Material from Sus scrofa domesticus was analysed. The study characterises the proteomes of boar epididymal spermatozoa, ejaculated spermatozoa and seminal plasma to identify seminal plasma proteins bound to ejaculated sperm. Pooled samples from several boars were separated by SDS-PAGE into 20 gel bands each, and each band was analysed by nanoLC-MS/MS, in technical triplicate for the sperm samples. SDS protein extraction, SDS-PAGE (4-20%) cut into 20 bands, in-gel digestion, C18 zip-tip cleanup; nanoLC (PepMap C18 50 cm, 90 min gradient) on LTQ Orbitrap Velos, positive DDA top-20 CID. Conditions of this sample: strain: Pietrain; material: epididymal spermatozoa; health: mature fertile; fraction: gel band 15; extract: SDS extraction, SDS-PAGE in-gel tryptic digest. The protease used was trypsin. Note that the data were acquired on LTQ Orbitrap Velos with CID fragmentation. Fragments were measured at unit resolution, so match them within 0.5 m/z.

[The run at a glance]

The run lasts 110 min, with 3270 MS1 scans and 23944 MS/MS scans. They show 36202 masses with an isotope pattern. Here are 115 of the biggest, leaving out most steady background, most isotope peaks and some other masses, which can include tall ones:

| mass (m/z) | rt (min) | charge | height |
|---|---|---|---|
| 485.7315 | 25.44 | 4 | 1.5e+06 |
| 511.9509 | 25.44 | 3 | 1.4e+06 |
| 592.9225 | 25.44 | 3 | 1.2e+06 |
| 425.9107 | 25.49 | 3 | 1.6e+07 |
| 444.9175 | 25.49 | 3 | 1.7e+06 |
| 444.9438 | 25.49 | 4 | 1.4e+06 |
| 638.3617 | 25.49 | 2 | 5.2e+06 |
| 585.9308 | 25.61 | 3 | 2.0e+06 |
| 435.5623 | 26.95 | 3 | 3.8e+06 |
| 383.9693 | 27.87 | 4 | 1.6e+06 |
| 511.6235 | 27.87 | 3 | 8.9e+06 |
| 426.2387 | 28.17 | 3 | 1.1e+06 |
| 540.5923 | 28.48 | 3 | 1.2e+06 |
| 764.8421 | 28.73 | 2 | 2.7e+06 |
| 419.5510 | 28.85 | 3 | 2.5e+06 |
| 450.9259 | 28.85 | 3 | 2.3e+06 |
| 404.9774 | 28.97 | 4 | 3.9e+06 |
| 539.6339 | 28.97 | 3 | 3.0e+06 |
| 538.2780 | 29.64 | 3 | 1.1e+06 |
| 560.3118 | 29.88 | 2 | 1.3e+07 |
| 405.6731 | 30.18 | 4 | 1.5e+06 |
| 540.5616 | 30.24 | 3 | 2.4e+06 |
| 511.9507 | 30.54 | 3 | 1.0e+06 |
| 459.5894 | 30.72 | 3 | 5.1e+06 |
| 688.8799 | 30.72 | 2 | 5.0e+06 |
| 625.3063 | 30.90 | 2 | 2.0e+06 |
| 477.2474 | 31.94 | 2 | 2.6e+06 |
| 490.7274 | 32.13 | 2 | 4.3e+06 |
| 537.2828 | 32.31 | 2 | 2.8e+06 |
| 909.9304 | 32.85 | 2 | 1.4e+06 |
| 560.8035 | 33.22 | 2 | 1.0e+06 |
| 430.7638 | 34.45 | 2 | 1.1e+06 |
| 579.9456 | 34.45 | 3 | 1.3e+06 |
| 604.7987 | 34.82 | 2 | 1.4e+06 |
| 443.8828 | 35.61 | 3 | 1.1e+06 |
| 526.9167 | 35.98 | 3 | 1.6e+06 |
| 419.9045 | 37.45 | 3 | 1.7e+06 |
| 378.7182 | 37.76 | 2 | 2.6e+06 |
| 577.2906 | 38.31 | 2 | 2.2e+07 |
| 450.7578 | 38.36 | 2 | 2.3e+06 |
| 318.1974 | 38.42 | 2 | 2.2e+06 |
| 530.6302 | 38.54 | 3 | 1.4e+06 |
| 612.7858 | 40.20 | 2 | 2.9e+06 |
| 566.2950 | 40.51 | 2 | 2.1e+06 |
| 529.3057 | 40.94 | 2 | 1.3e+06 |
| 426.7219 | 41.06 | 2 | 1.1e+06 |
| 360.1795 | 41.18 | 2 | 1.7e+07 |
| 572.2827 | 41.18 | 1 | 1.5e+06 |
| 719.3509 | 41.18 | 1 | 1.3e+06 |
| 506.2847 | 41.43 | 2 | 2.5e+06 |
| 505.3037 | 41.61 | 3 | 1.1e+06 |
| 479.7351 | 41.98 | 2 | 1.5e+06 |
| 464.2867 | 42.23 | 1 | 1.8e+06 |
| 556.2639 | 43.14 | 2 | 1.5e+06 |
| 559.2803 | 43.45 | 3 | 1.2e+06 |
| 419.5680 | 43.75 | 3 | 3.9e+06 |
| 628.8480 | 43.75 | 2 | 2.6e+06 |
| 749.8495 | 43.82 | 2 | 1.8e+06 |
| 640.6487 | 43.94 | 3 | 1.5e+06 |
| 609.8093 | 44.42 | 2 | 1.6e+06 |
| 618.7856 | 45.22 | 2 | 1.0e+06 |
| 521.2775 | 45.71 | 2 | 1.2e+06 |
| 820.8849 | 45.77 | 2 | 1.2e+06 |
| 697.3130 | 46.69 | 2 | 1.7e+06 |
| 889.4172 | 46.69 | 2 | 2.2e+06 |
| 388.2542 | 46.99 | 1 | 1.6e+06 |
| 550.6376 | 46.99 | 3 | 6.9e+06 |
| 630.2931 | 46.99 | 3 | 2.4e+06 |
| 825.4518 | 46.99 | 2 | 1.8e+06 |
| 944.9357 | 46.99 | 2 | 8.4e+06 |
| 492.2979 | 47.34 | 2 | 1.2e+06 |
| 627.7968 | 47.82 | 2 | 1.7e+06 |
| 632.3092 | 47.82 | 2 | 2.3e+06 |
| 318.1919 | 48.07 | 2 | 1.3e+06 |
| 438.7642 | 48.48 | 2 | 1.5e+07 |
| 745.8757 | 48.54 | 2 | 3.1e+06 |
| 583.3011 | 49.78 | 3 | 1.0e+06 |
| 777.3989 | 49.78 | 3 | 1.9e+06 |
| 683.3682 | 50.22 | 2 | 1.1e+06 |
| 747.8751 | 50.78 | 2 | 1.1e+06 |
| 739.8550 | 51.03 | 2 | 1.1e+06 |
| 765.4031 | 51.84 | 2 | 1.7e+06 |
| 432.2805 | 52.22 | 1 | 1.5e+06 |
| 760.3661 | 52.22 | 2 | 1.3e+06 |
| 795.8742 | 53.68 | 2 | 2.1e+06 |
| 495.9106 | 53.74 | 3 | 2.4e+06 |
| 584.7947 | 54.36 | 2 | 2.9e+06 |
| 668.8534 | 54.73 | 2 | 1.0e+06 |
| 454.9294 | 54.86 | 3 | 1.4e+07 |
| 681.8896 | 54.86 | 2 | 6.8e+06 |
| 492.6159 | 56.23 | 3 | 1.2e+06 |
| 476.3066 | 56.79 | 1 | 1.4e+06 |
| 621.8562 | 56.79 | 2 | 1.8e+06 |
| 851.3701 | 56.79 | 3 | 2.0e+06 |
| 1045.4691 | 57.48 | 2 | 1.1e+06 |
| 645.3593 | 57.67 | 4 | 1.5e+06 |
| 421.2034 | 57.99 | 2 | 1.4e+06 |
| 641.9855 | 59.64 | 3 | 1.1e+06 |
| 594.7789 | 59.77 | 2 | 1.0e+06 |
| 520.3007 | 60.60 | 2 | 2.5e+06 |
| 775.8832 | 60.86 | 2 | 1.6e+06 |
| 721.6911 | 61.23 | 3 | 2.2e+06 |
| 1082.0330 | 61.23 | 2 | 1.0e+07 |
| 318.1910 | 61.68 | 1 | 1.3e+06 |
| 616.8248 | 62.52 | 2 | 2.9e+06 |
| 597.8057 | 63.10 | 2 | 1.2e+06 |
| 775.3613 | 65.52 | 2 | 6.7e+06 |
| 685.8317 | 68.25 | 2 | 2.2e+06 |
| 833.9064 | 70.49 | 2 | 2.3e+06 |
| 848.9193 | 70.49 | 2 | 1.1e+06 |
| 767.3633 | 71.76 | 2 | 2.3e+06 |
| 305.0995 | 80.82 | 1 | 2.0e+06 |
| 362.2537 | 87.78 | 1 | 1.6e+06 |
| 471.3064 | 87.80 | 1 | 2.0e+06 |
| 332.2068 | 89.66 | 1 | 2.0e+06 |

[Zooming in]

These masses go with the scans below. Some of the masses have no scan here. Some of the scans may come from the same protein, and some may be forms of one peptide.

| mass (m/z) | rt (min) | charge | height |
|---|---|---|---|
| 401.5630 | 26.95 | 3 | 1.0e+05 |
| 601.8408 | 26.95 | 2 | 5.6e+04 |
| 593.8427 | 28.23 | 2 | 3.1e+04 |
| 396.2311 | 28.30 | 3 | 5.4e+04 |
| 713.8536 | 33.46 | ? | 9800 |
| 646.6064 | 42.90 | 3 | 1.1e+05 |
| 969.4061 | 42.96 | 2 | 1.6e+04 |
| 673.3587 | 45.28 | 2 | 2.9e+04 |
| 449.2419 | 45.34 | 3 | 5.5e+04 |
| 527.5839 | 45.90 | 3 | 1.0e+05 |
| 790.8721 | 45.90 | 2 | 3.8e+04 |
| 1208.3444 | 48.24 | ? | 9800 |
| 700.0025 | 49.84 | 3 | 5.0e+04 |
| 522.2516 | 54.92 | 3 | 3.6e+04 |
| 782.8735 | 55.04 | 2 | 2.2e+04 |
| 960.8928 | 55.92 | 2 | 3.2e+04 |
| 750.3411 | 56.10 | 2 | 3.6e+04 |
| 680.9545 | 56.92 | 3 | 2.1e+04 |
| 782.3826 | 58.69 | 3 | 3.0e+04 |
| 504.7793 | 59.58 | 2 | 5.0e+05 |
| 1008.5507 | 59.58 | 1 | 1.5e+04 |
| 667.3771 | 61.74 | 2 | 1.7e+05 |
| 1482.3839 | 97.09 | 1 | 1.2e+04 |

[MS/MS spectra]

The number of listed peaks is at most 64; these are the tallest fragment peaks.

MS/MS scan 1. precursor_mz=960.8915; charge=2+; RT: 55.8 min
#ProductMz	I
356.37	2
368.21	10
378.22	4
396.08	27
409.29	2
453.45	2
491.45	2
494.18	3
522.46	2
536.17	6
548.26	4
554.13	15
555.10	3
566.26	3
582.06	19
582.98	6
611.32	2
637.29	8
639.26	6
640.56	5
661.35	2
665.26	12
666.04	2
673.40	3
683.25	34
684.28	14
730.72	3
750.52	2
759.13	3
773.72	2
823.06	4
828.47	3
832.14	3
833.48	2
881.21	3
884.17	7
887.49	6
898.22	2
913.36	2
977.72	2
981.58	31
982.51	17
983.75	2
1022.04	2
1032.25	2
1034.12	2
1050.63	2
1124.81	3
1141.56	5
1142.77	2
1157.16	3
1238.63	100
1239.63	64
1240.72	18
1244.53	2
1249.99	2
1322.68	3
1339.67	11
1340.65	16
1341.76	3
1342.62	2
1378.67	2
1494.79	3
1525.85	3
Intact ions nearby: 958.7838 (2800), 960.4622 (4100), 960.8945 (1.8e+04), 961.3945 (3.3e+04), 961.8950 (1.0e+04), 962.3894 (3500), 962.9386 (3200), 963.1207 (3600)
Top hit: C[Pyro-carbamidomethyl]DHWTPC[Carbamidomethyl]PPNTYAYR, moderate
Peaks accounted for: a(3)+ 368.21 | b(3)-H2O+ 378.22 | b(3)+ 396.08 | y(3)+ 409.29 | y(8)++ 491.45 | a(4)+ 554.13 | b(4)+ 582.06 | b(4)+ isotope 582.98 | b(5)-H2O+ 665.26 | y(5)+ 673.40 | b(5)+ 683.25 | b(5)+ isotope 684.28 | y(8)+ 981.58 | y(8)+ isotope 982.51 | y(9)+ 1141.56 | y(10)+ 1238.63 | y(10)+ isotope 1239.63 | y(11)-NH3+ 1322.68 | y(11)+ 1339.67 | y(12)+ 1525.85

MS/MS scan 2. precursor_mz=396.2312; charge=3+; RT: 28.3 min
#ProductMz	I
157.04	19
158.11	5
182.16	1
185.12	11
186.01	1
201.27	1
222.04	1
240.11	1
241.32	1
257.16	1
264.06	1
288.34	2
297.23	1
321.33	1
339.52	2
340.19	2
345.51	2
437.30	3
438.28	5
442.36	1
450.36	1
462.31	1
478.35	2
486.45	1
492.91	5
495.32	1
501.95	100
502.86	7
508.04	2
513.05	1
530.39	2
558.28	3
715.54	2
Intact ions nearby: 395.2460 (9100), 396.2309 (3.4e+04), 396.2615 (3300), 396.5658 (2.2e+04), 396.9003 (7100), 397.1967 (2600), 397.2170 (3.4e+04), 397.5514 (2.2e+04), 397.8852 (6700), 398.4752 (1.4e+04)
Top hit: AIEALGSKEIR, very strong
Peaks accounted for: a(2)+ or y(1)-H2O+ 157.04 | b(2)+ 185.12 | y(6)++ 345.51 | y(8)++ 437.30 | y(9)-H2O++ 492.91 | y(9)++ 501.95 | y(10)++ 558.28

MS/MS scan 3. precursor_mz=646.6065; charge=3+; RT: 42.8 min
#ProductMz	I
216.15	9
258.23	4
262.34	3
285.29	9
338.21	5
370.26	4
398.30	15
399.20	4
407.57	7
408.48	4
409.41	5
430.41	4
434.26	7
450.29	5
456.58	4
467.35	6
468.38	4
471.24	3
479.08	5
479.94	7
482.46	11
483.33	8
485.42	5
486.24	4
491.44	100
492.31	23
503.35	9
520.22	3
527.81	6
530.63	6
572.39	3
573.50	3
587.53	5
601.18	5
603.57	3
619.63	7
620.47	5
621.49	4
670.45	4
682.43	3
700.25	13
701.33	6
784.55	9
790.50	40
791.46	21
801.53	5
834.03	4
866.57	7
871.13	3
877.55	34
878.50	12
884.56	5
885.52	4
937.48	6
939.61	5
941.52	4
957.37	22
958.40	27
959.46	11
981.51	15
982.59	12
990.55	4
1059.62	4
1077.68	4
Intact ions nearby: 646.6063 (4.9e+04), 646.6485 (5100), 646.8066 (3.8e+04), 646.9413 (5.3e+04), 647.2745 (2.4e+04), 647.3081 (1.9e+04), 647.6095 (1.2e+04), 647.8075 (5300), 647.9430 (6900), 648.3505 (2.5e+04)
Top hit: C[Carbamidomethyl]DHWTPC[Carbamidomethyl]PPNTYAYR, very strong
Peaks accounted for: y(2)+ 338.21 | y(3)+ 409.41 | y(8)-H2O++ 482.46 | y(8)++ 491.44 | b(8)++ 527.81 | y(4)+ 572.39 | y(11)++ 670.45 | b(5)+ 700.25 | b(5)+ isotope 701.33 | y(7)+ 884.56 | b(7)+ 957.37 | y(8)+ 981.51

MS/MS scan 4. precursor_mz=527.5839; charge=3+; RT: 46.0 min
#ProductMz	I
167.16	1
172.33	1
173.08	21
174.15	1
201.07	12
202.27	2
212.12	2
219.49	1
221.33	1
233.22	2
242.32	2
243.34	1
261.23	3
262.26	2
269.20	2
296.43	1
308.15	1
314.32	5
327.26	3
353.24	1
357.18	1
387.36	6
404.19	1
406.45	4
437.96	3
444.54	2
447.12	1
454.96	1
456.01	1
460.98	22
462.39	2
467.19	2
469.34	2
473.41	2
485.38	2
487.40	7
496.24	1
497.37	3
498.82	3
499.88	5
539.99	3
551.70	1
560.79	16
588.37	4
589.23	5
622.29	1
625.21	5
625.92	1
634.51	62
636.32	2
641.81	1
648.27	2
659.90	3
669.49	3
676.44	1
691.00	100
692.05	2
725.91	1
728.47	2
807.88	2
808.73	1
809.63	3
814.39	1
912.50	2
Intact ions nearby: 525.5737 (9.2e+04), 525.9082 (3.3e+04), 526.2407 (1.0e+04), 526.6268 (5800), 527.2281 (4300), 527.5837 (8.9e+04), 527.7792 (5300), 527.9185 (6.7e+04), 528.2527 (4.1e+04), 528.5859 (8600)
Top hit: SLLFM[Oxidation]VTHDDGSSR, very strong
Peaks accounted for: a(2)+ 173.08 | b(2)+ 201.07 | y(5)++ 261.23 | b(3)+ 314.32 | y(7)++ 387.36 | y(8)++ 437.96 | y(12)+++ 460.98 | y(9)++ 487.40 | y(10)++ 560.79 | b(10)++ 588.37 | y(11)++ 634.51 | y(12)++ 691.00

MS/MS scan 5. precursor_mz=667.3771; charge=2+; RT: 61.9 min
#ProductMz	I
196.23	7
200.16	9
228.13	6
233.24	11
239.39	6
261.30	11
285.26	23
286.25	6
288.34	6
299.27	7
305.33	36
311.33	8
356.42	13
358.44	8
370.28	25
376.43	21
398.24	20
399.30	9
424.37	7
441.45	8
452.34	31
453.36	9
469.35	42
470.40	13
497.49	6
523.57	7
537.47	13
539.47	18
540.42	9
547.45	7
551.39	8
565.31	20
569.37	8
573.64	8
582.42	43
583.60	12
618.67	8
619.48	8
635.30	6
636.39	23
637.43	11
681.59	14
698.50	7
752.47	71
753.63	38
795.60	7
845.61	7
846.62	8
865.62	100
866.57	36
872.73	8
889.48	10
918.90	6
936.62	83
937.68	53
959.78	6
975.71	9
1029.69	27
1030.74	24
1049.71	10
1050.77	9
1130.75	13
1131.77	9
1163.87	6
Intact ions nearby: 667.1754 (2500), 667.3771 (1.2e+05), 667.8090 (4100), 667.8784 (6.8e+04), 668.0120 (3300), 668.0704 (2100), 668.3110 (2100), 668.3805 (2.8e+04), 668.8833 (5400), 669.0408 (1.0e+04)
Top hit: GINIAIVNYATGK, very strong
Peaks accounted for: b(3)+ 285.26 | y(3)-NH3+ 288.34 | y(3)+ 305.33 | a(4)+ 370.28 | y(4)+ 376.43 | b(4)+ 398.24 | y(8)-H2O++ 424.37 | a(5)+ 441.45 | b(5)-NH3+ 452.34 | b(5)-NH3+ isotope 453.36 | b(5)+ 469.35 | b(5)+ isotope 470.40 | y(5)+ 539.47 | b(6)+ or y(11)++ 582.42 | y(6)-NH3+ 636.39 | y(6)-NH3+ isotope 637.43 | b(7)+ 681.59 | y(7)+ 752.47 | y(7)+ isotope 753.63 | b(8)+ 795.60 | y(8)+ 865.62 | y(8)+ isotope 866.57 | y(9)+ 936.62 | y(9)+ isotope 937.68 | b(10)+ 1029.69 | y(10)+ 1049.71 | b(11)+ 1130.75 | b(11)+ isotope 1131.77 | y(11)+ 1163.87

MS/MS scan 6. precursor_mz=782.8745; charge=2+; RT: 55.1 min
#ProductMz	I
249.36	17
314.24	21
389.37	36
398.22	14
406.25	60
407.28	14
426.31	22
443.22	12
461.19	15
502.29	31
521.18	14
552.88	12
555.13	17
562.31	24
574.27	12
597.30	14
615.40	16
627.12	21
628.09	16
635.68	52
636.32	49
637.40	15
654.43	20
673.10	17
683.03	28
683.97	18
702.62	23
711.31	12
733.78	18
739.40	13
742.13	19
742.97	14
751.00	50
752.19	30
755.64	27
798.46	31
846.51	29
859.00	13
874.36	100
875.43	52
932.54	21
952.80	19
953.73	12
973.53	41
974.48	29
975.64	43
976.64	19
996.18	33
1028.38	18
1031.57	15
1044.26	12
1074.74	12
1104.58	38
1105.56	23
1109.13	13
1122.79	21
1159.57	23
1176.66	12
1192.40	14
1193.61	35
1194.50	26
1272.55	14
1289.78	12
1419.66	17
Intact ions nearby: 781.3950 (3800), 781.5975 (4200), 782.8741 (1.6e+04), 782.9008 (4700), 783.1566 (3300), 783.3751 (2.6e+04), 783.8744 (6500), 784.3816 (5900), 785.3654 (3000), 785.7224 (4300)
Compared with scan 4, the neutral mass is about 16.00 Da lighter. Recurring here: scan 4's b(3)+. Shifted by that mass, divided by the ion's charge: that scan's y(10)++ to 552.88, y(12)++ to 683.03.
Top hit: SLLFMVTHDDGSSR, very strong
Peaks accounted for: b(3)+ 314.24 | y(4)+ 406.25 | y(4)+ isotope 407.28 | b(4)-H2O+ 443.22 | b(4)+ 461.19 | y(5)+ 521.18 | y(10)++ 552.88 | b(5)-H2O+ 574.27 | y(6)+ 636.32 | y(6)+ isotope 637.40 | y(12)++ 683.03 | y(13)++ 739.40 | y(8)+ 874.36 | y(8)+ isotope 875.43 | y(9)+ 973.53 | y(9)+ isotope 974.48 | y(10)+ 1104.58 | y(10)+ isotope 1105.56 | b(10)+ 1159.57

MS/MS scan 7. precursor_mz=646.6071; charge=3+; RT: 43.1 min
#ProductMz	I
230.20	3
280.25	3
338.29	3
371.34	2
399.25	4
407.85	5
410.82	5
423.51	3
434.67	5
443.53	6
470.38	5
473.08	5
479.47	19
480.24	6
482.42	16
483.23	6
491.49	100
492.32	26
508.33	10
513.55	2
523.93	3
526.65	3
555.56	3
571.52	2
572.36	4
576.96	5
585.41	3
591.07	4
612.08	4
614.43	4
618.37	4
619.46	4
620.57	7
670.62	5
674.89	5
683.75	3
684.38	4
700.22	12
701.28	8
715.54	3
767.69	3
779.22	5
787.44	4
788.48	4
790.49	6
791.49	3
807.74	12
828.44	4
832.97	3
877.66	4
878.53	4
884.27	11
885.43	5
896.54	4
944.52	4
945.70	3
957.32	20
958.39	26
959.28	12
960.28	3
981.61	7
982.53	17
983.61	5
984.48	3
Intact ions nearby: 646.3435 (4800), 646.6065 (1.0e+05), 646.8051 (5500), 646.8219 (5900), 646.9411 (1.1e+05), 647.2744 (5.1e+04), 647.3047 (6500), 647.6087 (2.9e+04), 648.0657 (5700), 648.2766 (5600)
The same precursor as scan 3 and at about the same time. Recurring here: that scan's b(5)+, b(7)+, y(2)+, y(4)+, y(7)+, y(8)+ and y(8)++.
Top hit: C[Carbamidomethyl]DHWTPC[Carbamidomethyl]PPNTYAYR, very strong
Peaks accounted for: y(2)+ 338.29 | b(7)++ 479.47 | y(8)-H2O++ 482.42 | y(8)++ 491.49 | y(4)+ 572.36 | b(5)+ 700.22 | y(6)+ 787.44 | y(7)+ 884.27 | y(7)+ isotope 885.43 | b(7)+ 957.32 | y(8)+ 981.61

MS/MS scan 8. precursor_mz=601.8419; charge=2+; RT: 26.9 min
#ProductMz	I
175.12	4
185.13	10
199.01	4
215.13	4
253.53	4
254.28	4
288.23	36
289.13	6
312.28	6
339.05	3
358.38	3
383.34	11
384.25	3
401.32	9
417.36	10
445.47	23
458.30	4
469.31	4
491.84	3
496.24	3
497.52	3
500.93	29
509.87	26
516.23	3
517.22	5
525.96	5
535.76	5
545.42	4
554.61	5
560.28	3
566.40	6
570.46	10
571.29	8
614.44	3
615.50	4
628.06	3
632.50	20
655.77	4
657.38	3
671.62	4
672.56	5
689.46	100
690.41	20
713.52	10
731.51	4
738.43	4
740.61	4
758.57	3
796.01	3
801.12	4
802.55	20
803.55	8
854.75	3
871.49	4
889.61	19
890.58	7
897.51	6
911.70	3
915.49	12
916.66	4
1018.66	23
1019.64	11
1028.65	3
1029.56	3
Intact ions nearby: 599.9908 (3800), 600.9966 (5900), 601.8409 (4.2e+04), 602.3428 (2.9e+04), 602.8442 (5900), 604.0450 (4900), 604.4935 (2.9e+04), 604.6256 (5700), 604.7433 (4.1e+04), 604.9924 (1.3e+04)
Top hit: AIESLGSKEIR, very strong
Peaks accounted for: y(1)+ 175.12 | b(2)+ 185.13 | y(2)+ 288.23 | b(4)-H2O+ 383.34 | b(4)+ 401.32 | y(3)+ 417.36 | y(8)++ 445.47 | y(9)-H2O++ 500.93 | y(9)++ 509.87 | y(4)+ 545.42 | y(10)++ 566.40 | y(5)-H2O+ 614.44 | y(5)-NH3+ 615.50 | y(5)+ 632.50 | y(6)+ 689.46 | y(6)+ isotope 690.41 | y(7)+ 802.55 | y(7)+ isotope 803.55 | y(8)-H2O+ 871.49 | y(8)+ 889.61 | y(8)+ isotope 890.58 | b(9)-H2O+ 897.51 | b(9)+ 915.49 | b(9)+ isotope 916.66 | y(9)+ 1018.66 | y(9)+ isotope 1019.64 | b(10)+ 1028.65

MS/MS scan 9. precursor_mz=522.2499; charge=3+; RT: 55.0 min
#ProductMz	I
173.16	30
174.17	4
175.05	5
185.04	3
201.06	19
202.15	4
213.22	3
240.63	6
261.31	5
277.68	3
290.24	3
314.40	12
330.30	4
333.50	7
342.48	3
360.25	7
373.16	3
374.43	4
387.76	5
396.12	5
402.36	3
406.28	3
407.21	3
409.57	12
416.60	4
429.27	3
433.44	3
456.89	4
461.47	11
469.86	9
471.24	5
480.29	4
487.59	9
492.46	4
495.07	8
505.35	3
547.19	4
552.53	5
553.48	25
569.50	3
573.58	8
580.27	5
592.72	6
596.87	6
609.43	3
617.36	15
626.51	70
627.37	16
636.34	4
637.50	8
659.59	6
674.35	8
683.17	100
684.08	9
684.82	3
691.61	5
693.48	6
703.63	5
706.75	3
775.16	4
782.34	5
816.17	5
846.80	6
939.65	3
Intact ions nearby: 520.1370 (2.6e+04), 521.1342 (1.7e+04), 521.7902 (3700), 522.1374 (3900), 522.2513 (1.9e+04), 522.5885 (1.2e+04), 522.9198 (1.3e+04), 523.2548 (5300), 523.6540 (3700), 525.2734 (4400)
The same neutral mass as scan 6, at another charge and at about the same time. The peaks in common include that scan's b(3)+, b(4)+, y(4)+, y(6)+ and y(12)++.
Top hit: SLLFMVTHDDGSSR, very strong
Peaks accounted for: a(2)+ 173.16 | b(2)+ 201.06 | b(3)+ 314.40 | y(4)+ 406.28 | b(4)+ 461.47 | y(9)++ 487.59 | y(11)-H2O++ 617.36 | y(11)++ 626.51 | y(6)+ 636.34 | y(12)++ 683.17 | b(6)+ 691.61

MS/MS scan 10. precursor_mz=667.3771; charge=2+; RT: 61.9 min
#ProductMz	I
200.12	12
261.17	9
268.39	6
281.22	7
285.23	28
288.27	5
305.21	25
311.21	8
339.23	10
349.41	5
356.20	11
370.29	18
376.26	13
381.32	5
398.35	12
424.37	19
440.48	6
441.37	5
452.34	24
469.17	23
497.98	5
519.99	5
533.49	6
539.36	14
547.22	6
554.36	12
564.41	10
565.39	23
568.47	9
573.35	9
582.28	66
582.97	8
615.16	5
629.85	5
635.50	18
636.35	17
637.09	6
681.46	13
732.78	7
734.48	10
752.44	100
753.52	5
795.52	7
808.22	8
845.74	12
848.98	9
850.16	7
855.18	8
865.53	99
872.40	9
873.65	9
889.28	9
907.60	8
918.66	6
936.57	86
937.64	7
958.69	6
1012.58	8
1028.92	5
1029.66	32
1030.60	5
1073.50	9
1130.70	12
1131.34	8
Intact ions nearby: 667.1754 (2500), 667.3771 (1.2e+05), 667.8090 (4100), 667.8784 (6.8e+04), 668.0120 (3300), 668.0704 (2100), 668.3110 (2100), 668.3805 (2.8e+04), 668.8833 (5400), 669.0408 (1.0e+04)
Same precursor as scan 5 and at about the same time. Shared peaks include that scan's b(10)+, b(11)+, y(3)+, y(4)+, y(5)+, y(7)+, y(8)+ and y(9)+.
Top hit: GINIAIVNYATGK, very strong
Peaks accounted for: b(3)+ 285.23 | y(3)-NH3+ 288.27 | y(3)+ 305.21 | a(4)+ 370.29 | y(4)+ 376.26 | b(4)-NH3+ 381.32 | b(4)+ 398.35 | b(5)-NH3+ 452.34 | y(5)+ 539.36 | b(6)-H2O+ 564.41 | b(6)-NH3+ 565.39 | b(6)+ or y(11)++ 582.28 | b(7)+ 681.46 | y(7)-H2O+ 734.48 | y(7)+ 752.44 | y(7)+ isotope 753.52 | b(8)+ 795.52 | y(8)+ 865.53 | y(9)-H2O+ 918.66 | y(9)+ 936.57 | y(9)+ isotope 937.64 | b(9)+ 958.69 | b(10)-NH3+ 1012.58 | b(10)+ 1029.66 | b(10)+ isotope 1030.60 | b(11)+ 1130.70

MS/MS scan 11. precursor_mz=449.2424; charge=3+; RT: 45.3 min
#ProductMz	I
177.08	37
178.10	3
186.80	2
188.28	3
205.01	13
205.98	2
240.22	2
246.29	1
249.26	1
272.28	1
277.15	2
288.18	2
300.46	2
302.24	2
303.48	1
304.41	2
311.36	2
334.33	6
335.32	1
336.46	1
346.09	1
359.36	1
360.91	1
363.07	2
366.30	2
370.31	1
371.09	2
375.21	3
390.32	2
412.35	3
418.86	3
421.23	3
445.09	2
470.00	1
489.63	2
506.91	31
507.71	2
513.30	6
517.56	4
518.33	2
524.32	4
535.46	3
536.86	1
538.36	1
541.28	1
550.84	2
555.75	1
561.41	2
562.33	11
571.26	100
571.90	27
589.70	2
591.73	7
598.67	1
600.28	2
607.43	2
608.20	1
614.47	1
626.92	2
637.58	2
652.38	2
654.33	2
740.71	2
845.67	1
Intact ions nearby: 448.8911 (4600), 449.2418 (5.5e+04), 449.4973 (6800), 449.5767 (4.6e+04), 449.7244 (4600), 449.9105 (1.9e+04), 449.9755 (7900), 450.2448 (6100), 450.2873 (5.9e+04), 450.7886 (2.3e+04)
Top hit: GFELPAGIEREK, very strong
Peaks accounted for: a(2)+ 177.08 | b(2)+ 205.01 | b(3)+ 334.33 | y(9)++ 506.91 | y(4)+ 561.41 | y(10)-H2O++ 562.33 | y(10)++ 571.26

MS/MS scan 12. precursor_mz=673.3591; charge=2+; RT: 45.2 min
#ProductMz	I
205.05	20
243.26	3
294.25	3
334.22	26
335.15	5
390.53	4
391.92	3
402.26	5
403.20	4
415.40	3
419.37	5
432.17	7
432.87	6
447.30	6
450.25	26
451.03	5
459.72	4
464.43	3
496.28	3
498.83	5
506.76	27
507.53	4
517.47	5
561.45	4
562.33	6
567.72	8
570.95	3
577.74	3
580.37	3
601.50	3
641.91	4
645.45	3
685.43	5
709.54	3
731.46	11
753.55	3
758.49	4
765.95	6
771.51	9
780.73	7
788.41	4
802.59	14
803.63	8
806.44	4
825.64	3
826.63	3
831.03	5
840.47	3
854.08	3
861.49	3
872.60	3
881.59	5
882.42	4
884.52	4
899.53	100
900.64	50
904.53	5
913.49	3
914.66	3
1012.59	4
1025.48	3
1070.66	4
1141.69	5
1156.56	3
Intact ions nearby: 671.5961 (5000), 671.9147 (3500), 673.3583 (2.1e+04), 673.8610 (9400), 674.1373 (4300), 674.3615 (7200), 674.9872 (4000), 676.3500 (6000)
Same neutral mass as scan 11, at another charge and at about the same time. The peaks in common include that scan's b(2)+, b(3)+, y(4)+ and y(9)++.
Top hit: GFELPAGIEREK, very strong
Peaks accounted for: b(2)+ 205.05 | b(3)+ 334.22 | a(4)+ 419.37 | b(4)+ 447.30 | y(8)++ 450.25 | y(9)++ 506.76 | y(4)+ 561.45 | y(6)+ 731.46 | y(7)+ 802.59 | y(7)+ isotope 803.63 | y(8)-H2O+ 881.59 | y(8)+ 899.53 | y(8)+ isotope 900.64 | b(9)+ 914.66 | y(9)+ 1012.59 | b(10)+ 1070.66 | y(10)+ 1141.69

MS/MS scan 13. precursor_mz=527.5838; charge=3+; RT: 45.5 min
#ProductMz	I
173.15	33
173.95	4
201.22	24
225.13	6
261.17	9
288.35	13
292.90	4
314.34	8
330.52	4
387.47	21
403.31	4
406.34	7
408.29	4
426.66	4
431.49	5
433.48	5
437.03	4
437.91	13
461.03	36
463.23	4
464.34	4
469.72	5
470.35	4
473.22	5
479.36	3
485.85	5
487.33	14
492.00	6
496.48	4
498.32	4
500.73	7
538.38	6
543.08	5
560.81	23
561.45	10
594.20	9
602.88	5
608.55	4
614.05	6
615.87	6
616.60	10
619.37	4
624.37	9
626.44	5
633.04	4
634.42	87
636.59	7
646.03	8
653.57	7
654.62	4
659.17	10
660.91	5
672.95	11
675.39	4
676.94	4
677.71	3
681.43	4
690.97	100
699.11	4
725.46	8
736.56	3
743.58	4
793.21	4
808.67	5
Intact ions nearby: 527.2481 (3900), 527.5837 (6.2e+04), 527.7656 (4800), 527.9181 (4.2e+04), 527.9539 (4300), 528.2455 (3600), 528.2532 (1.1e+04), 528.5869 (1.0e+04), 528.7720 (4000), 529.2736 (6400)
Same precursor as scan 4. Shared peaks include scan 4's y(5)++, y(7)++, y(8)++, y(9)++, y(10)++, y(11)++, y(12)++ and y(12)+++.
Top hit: SLLFM[Oxidation]VTHDDGSSR, very strong
Peaks accounted for: a(2)+ 173.15 | b(2)+ 201.22 | y(5)++ 261.17 | b(3)+ 314.34 | y(7)++ 387.47 | y(4)+ 406.34 | y(8)++ 437.91 | y(12)+++ 461.03 | y(9)++ 487.33 | y(10)++ 560.81 | y(6)-NH3+ 619.37 | y(11)++ 634.42 | y(12)++ 690.97

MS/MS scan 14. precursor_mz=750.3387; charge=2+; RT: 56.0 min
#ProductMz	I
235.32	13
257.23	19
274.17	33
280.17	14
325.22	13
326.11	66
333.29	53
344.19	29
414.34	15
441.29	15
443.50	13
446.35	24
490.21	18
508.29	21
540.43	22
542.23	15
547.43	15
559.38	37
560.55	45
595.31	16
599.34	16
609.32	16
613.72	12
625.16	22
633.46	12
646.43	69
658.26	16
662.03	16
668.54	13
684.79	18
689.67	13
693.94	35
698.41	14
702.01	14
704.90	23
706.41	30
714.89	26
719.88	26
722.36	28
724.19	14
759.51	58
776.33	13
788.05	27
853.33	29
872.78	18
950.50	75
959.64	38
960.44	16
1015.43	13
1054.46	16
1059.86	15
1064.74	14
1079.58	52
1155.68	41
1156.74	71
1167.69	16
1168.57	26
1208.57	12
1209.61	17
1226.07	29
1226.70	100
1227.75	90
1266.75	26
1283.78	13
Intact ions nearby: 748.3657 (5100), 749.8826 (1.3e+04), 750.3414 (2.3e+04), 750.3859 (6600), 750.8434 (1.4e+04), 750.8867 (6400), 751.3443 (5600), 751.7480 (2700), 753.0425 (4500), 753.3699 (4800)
Top hit: IC[Carbamidomethyl]FEDEM[Oxidation]LIGEK, very strong
Peaks accounted for: b(2)+ 274.17 | y(3)+ 333.29 | y(4)+ 446.35 | y(9)++ 540.43 | y(5)+ 559.38 | y(11)++ 693.94 | y(6)+ 706.41 | b(6)-H2O+ 776.33 | y(8)+ 950.50 | b(8)+ 1054.46 | y(9)+ 1079.58 | b(9)+ 1167.69 | y(10)-H2O+ 1208.57 | y(10)-NH3+ 1209.61 | y(10)+ 1226.70 | y(10)+ isotope 1227.75

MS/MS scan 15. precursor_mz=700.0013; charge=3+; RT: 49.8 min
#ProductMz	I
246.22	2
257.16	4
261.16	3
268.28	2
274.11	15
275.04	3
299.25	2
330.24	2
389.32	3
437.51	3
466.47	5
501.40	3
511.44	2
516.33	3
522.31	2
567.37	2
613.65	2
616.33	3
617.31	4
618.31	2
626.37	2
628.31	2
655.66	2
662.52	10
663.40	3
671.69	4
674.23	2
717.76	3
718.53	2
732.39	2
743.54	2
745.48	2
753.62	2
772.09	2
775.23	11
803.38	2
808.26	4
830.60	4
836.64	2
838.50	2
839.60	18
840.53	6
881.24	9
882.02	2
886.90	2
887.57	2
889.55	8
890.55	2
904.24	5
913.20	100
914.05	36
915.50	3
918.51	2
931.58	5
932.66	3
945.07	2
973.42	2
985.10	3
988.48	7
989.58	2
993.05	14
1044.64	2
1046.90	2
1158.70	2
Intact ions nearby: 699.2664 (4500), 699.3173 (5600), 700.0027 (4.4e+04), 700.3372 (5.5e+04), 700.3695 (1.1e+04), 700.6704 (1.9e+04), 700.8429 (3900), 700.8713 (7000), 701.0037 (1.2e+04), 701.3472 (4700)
Compared with scan 14, the neutral mass is about 598.32 Da heavier. The peaks in common include that scan's b(2)+. Shifted by that mass, divided by the ion's charge: that scan's y(3)+ to 931.58 (y(9)+ here), y(4)+ to 1044.64 (y(10)+ here), y(9)++ to 839.60 (y(15)++ here), y(11)++ to 993.05 (y(17)++ here).
Top hit: IC[Carbamidomethyl]FEDEM[Oxidation]LIGEKTGNVAR, very strong
Peaks accounted for: b(2)+ 274.11 | y(9)++ 466.47 | y(5)+ 516.33 | y(6)+ 617.31 | y(17)+++ 662.52 | y(14)++ 775.23 | y(15)++ 839.60 | y(16)++ 913.20 | y(9)+ 931.58 | y(9)+ isotope 932.66 | y(17)++ 993.05 | y(10)+ 1044.64

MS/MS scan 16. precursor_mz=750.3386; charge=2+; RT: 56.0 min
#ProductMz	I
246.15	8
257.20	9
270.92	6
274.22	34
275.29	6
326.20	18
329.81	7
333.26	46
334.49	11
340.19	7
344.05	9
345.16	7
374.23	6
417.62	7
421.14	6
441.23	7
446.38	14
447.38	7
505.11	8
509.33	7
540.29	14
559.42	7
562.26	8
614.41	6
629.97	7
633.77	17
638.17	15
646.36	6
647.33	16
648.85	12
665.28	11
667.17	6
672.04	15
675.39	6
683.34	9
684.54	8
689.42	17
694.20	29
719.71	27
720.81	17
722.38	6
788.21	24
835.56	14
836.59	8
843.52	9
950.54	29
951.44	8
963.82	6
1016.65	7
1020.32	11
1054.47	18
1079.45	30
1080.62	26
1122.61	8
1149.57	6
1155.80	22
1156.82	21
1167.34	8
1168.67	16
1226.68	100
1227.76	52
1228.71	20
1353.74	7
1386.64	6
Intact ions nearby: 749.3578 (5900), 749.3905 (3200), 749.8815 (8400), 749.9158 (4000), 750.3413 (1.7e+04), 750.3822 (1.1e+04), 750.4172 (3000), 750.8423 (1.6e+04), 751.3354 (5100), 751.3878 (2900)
The same precursor as scan 14 and at about the same time. Shared peaks include scan 14's y(3)+, y(4)+, y(5)+, y(8)+, y(9)+, y(9)++, y(10)+ and y(11)++.
Top hit: IC[Carbamidomethyl]FEDEM[Oxidation]LIGEK, very strong
Peaks accounted for: a(2)+ 246.15 | b(2)-NH3+ 257.20 | b(2)+ 274.22 | y(3)+ 333.26 | b(3)+ 421.14 | y(4)+ 446.38 | y(9)++ 540.29 | y(5)+ 559.42 | b(5)-H2O+ 647.33 | b(5)+ 665.28 | y(6)-NH3+ 689.42 | y(11)++ 694.20 | y(7)+ 835.56 | y(7)+ isotope 836.59 | y(8)+ 950.54 | y(8)+ isotope 951.44 | b(8)+ 1054.47 | y(9)+ 1079.45 | b(9)-H2O+ 1149.57 | y(10)+ 1226.68 | y(10)+ isotope 1227.76 | b(11)+ 1353.74 | y(11)+ 1386.64

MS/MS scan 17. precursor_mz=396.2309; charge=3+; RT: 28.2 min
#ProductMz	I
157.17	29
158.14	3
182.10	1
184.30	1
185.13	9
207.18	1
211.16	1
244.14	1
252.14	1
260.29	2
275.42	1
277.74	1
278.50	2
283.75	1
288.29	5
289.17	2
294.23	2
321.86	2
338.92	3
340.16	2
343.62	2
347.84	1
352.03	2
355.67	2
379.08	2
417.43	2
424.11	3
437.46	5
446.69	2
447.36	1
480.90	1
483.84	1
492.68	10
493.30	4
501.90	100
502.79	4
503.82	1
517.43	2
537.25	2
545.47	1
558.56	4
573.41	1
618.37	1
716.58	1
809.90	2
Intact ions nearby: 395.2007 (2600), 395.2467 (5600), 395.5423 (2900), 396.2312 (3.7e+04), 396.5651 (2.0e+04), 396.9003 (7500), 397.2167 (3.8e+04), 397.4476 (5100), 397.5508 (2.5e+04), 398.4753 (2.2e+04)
The same precursor as scan 2 and at about the same time. Shared peaks include scan 2's b(2)+, y(8)++, y(9)++ and y(10)++.
Top hit: AIEALGSKEIR, very strong
Peaks accounted for: a(2)+ or y(1)-H2O+ 157.17 | b(2)+ 185.13 | y(2)+ 288.29 | y(8)++ 437.46 | y(9)-H2O++ 492.68 | y(9)++ 501.90 | y(10)++ 558.56

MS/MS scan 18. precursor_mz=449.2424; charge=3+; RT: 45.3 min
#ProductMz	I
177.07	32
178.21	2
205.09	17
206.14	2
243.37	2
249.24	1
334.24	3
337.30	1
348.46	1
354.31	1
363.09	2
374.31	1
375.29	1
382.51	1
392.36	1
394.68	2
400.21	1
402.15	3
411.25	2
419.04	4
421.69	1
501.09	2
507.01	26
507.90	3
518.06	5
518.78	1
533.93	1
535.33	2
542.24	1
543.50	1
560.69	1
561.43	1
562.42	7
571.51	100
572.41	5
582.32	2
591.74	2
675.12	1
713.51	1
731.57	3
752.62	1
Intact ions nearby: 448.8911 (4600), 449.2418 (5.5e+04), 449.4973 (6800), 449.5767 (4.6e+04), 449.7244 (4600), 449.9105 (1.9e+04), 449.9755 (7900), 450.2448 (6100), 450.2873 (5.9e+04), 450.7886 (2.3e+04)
Same precursor as scan 11 and at about the same time. The peaks in common include scan 11's b(2)+, b(3)+, y(9)++ and y(10)++.
Top hit: GFELPAGIEREK, very strong
Peaks accounted for: a(2)+ 177.07 | b(2)+ 205.09 | b(3)+ 334.24 | y(7)++ 402.15 | y(9)++ 507.01 | y(10)-H2O++ 562.42 | y(10)++ 571.51 | y(6)+ 731.57

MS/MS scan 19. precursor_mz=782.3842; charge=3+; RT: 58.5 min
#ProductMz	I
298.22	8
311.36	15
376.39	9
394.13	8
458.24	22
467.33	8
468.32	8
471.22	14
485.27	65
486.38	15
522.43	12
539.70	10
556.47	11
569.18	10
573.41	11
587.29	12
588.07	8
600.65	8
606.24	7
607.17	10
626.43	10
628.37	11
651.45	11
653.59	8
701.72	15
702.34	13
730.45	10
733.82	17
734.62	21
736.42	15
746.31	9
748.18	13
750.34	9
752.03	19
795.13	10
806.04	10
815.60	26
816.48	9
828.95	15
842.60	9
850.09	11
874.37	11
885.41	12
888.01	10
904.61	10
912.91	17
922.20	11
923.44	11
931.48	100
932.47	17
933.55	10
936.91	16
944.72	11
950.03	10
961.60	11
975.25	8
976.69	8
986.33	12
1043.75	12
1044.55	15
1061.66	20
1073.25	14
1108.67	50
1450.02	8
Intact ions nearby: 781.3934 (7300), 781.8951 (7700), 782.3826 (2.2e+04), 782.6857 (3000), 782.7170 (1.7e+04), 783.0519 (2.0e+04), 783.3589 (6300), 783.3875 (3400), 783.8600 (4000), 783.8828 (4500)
Top hit: NRYSGWPAEIQVEGC[Carbamidomethyl]IPKGPS, strong
Peaks accounted for: y(5)+ 485.27 | y(5)+ isotope 486.38 | y(10)++ 522.43 | b(12)++ 701.72 | y(8)+ 815.60 | y(8)+ isotope 816.48 | b(16)-H2O++ 922.20 | y(9)+ 944.72 | y(10)+ or b(18)++ 1043.75 | b(9)-NH3+ 1044.55 | b(9)+ 1061.66

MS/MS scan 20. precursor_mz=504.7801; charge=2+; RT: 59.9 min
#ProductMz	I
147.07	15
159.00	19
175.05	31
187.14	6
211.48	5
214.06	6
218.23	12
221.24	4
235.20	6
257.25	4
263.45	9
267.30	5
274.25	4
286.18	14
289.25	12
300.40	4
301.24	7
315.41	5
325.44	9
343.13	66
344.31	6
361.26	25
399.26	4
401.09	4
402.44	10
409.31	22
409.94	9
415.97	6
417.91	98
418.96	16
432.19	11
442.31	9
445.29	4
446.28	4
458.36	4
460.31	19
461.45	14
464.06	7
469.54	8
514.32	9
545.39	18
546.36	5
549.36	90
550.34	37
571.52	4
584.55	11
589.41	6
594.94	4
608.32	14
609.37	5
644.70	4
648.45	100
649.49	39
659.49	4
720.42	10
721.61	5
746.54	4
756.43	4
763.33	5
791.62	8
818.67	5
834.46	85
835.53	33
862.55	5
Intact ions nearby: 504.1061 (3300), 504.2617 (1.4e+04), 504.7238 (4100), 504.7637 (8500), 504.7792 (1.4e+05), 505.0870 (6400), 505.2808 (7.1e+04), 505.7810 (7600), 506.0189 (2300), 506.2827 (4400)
Top hit: SSWVFLAAK, very strong
Peaks accounted for: y(1)+ or a(2)+ 147.07 | imm. W 159.00 | b(2)+ 175.05 | y(2)+ 218.23 | y(3)+ 289.25 | b(3)-H2O+ 343.13 | b(3)+ 361.26 | y(4)+ 402.44 | y(7)++ 417.91 | b(4)-H2O+ 442.31 | b(4)+ 460.31 | y(5)+ 549.36 | y(5)+ isotope 550.34 | b(5)-H2O+ 589.41 | y(6)+ 648.45 | y(6)+ isotope 649.49 | b(6)+ 720.42 | b(6)+ isotope 721.61 | b(7)+ 791.62 | y(7)+ 834.46 | y(7)+ isotope 835.53 | b(8)+ 862.55

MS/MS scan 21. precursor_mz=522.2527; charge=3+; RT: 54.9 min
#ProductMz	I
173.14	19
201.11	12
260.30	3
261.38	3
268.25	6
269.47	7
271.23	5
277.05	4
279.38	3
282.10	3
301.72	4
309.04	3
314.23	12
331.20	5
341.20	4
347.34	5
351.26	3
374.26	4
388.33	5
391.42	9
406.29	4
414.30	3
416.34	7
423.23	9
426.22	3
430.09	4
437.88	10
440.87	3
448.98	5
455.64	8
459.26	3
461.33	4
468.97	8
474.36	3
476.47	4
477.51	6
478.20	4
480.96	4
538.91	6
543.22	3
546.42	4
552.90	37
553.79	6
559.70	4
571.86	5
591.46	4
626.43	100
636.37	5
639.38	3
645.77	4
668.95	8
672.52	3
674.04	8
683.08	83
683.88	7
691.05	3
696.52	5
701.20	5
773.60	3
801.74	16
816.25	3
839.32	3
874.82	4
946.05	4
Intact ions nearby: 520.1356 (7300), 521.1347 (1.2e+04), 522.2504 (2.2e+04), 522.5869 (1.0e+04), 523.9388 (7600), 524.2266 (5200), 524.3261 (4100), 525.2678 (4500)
Same neutral mass as scan 6, at another charge and at about the same time. The peaks in common include that scan's b(3)+, b(4)+, y(4)+, y(6)+, y(10)++ and y(12)++.
Top hit: SLLFMVTHDDGSSR, very strong
Peaks accounted for: a(2)+ 173.14 | b(2)+ 201.11 | b(3)+ 314.23 | y(3)-H2O+ 331.20 | y(4)+ 406.29 | y(8)++ 437.88 | y(12)+++ 455.64 | b(4)+ 461.33 | y(10)++ 552.90 | y(11)++ 626.43 | y(6)+ 636.37 | y(12)-H2O++ 674.04 | y(12)++ 683.08

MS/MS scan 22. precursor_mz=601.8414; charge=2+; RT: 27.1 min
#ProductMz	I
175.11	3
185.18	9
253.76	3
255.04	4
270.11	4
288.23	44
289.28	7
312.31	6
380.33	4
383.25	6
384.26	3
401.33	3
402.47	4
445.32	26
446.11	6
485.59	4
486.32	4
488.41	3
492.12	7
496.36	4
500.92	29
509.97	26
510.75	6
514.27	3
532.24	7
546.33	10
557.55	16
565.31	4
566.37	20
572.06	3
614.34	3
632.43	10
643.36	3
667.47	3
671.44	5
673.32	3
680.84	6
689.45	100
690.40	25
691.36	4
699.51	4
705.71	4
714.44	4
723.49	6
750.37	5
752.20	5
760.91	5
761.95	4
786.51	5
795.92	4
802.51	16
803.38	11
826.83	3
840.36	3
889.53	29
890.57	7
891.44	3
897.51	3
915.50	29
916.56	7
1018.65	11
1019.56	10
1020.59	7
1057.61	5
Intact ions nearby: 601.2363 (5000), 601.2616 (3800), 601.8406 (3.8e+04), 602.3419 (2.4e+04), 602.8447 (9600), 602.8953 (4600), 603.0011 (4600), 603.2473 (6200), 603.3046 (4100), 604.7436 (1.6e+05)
The same precursor as scan 8 and at about the same time. Shared peaks include that scan's y(5)+, y(6)+, y(7)+, y(8)+, y(8)++, y(9)+, y(9)++ and y(10)++.
Top hit: AIESLGSKEIR, very strong
Peaks accounted for: y(1)+ 175.11 | b(2)+ 185.18 | y(2)+ 288.23 | b(4)-H2O+ 383.25 | b(4)+ 401.33 | y(8)++ 445.32 | a(5)+ 486.32 | b(5)-H2O+ 496.36 | y(9)-H2O++ 500.92 | y(9)++ 509.97 | b(5)+ 514.27 | y(10)-H2O++ 557.55 | y(10)++ 566.37 | y(5)-H2O+ 614.34 | y(5)+ 632.43 | y(6)-H2O+ 671.44 | y(6)+ 689.45 | y(6)+ isotope 690.40 | b(8)+ 786.51 | y(7)+ 802.51 | y(7)+ isotope 803.38 | y(8)+ 889.53 | y(8)+ isotope 890.57 | b(9)-H2O+ 897.51 | b(9)+ 915.50 | b(9)+ isotope 916.56 | y(9)+ 1018.65

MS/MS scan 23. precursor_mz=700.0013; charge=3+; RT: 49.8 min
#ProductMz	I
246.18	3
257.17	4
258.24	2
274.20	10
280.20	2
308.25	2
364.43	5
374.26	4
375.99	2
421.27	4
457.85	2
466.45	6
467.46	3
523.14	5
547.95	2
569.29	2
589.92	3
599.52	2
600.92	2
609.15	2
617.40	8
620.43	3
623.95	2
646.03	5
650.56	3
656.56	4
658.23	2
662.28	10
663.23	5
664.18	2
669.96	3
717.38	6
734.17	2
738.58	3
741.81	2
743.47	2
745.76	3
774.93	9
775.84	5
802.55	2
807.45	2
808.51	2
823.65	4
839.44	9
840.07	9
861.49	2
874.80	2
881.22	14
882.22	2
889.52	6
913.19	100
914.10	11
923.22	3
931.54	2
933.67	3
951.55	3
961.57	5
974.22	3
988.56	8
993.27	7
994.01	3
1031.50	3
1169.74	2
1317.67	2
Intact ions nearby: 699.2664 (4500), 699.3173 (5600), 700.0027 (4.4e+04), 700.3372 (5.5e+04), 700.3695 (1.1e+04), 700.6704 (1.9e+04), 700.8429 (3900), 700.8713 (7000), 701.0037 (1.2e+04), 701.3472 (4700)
The same precursor as scan 15 and at about the same time. The peaks in common include scan 15's b(2)+, y(6)+, y(9)+, y(9)++, y(14)++, y(15)++, y(16)++ and y(17)+++.
Top hit: IC[Carbamidomethyl]FEDEM[Oxidation]LIGEKTGNVAR, very strong
Peaks accounted for: b(2)+ 274.20 | b(3)+ 421.27 | y(9)++ 466.45 | y(6)+ 617.40 | y(17)+++ 662.28 | y(13)++ 717.38 | y(14)++ 774.93 | y(15)++ 839.44 | y(16)++ 913.19 | y(9)+ 931.54

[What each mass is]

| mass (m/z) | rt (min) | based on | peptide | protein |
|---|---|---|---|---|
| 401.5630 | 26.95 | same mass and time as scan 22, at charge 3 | AIESLGSKEIR | FAM3B |
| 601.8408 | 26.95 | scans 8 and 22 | AIESLGSKEIR | FAM3B |
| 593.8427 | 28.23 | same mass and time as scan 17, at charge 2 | AIEALGSKEIR | a variant or close relative of FAM3B |
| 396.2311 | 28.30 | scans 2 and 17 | AIEALGSKEIR | a variant or close relative of FAM3B |
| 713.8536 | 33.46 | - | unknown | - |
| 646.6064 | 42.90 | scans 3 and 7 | C[Carbamidomethyl]DHWTPC[Carbamidomethyl]PPNTYAYR | FAM3B |
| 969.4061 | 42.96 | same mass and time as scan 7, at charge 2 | C[Carbamidomethyl]DHWTPC[Carbamidomethyl]PPNTYAYR | FAM3B |
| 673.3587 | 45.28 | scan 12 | GFELPAGIEREK | FAM3B |
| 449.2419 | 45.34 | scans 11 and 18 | GFELPAGIEREK | FAM3B |
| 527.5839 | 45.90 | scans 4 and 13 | SLLFM[Oxidation]VTHDDGSSR | FAM3B |
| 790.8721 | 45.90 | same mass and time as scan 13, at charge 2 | SLLFM[Oxidation]VTHDDGSSR | FAM3B |
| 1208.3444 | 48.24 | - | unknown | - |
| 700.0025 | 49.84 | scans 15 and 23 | IC[Carbamidomethyl]FEDEM[Oxidation]LIGEKTGNVAR | FAM3B |
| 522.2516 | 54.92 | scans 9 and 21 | SLLFMVTHDDGSSR | FAM3B |
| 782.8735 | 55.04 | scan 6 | SLLFMVTHDDGSSR | FAM3B |
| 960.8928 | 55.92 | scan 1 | C[Pyro-carbamidomethyl]DHWTPC[Carbamidomethyl]PPNTYAYR (uncertain) | FAM3B, if the peptide is right |
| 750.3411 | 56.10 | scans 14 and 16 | IC[Carbamidomethyl]FEDEM[Oxidation]LIGEK | FAM3B |
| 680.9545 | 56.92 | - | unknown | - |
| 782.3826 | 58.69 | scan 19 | NRYSGWPAEIQVEGC[Carbamidomethyl]IPKGPS | FAM3B |
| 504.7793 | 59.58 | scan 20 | SSWVFLAAK | FAM3B |
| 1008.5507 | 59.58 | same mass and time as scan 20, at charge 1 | SSWVFLAAK | FAM3B |
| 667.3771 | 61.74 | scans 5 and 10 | GINIAIVNYATGK | FAM3B |
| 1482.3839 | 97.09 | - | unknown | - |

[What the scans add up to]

- Scans 2, 3, 4, 5, 6, 7, 8, 9, 10, 11, 12, 13, 14, 15, 16, 17, 18, 19, 20, 21, 22 and 23: 10 peptides of FAM3 metabolism regulating signaling molecule B (FAM3B, A0A4X1TGY2) or of its close relatives. Scan 1 may belong here too.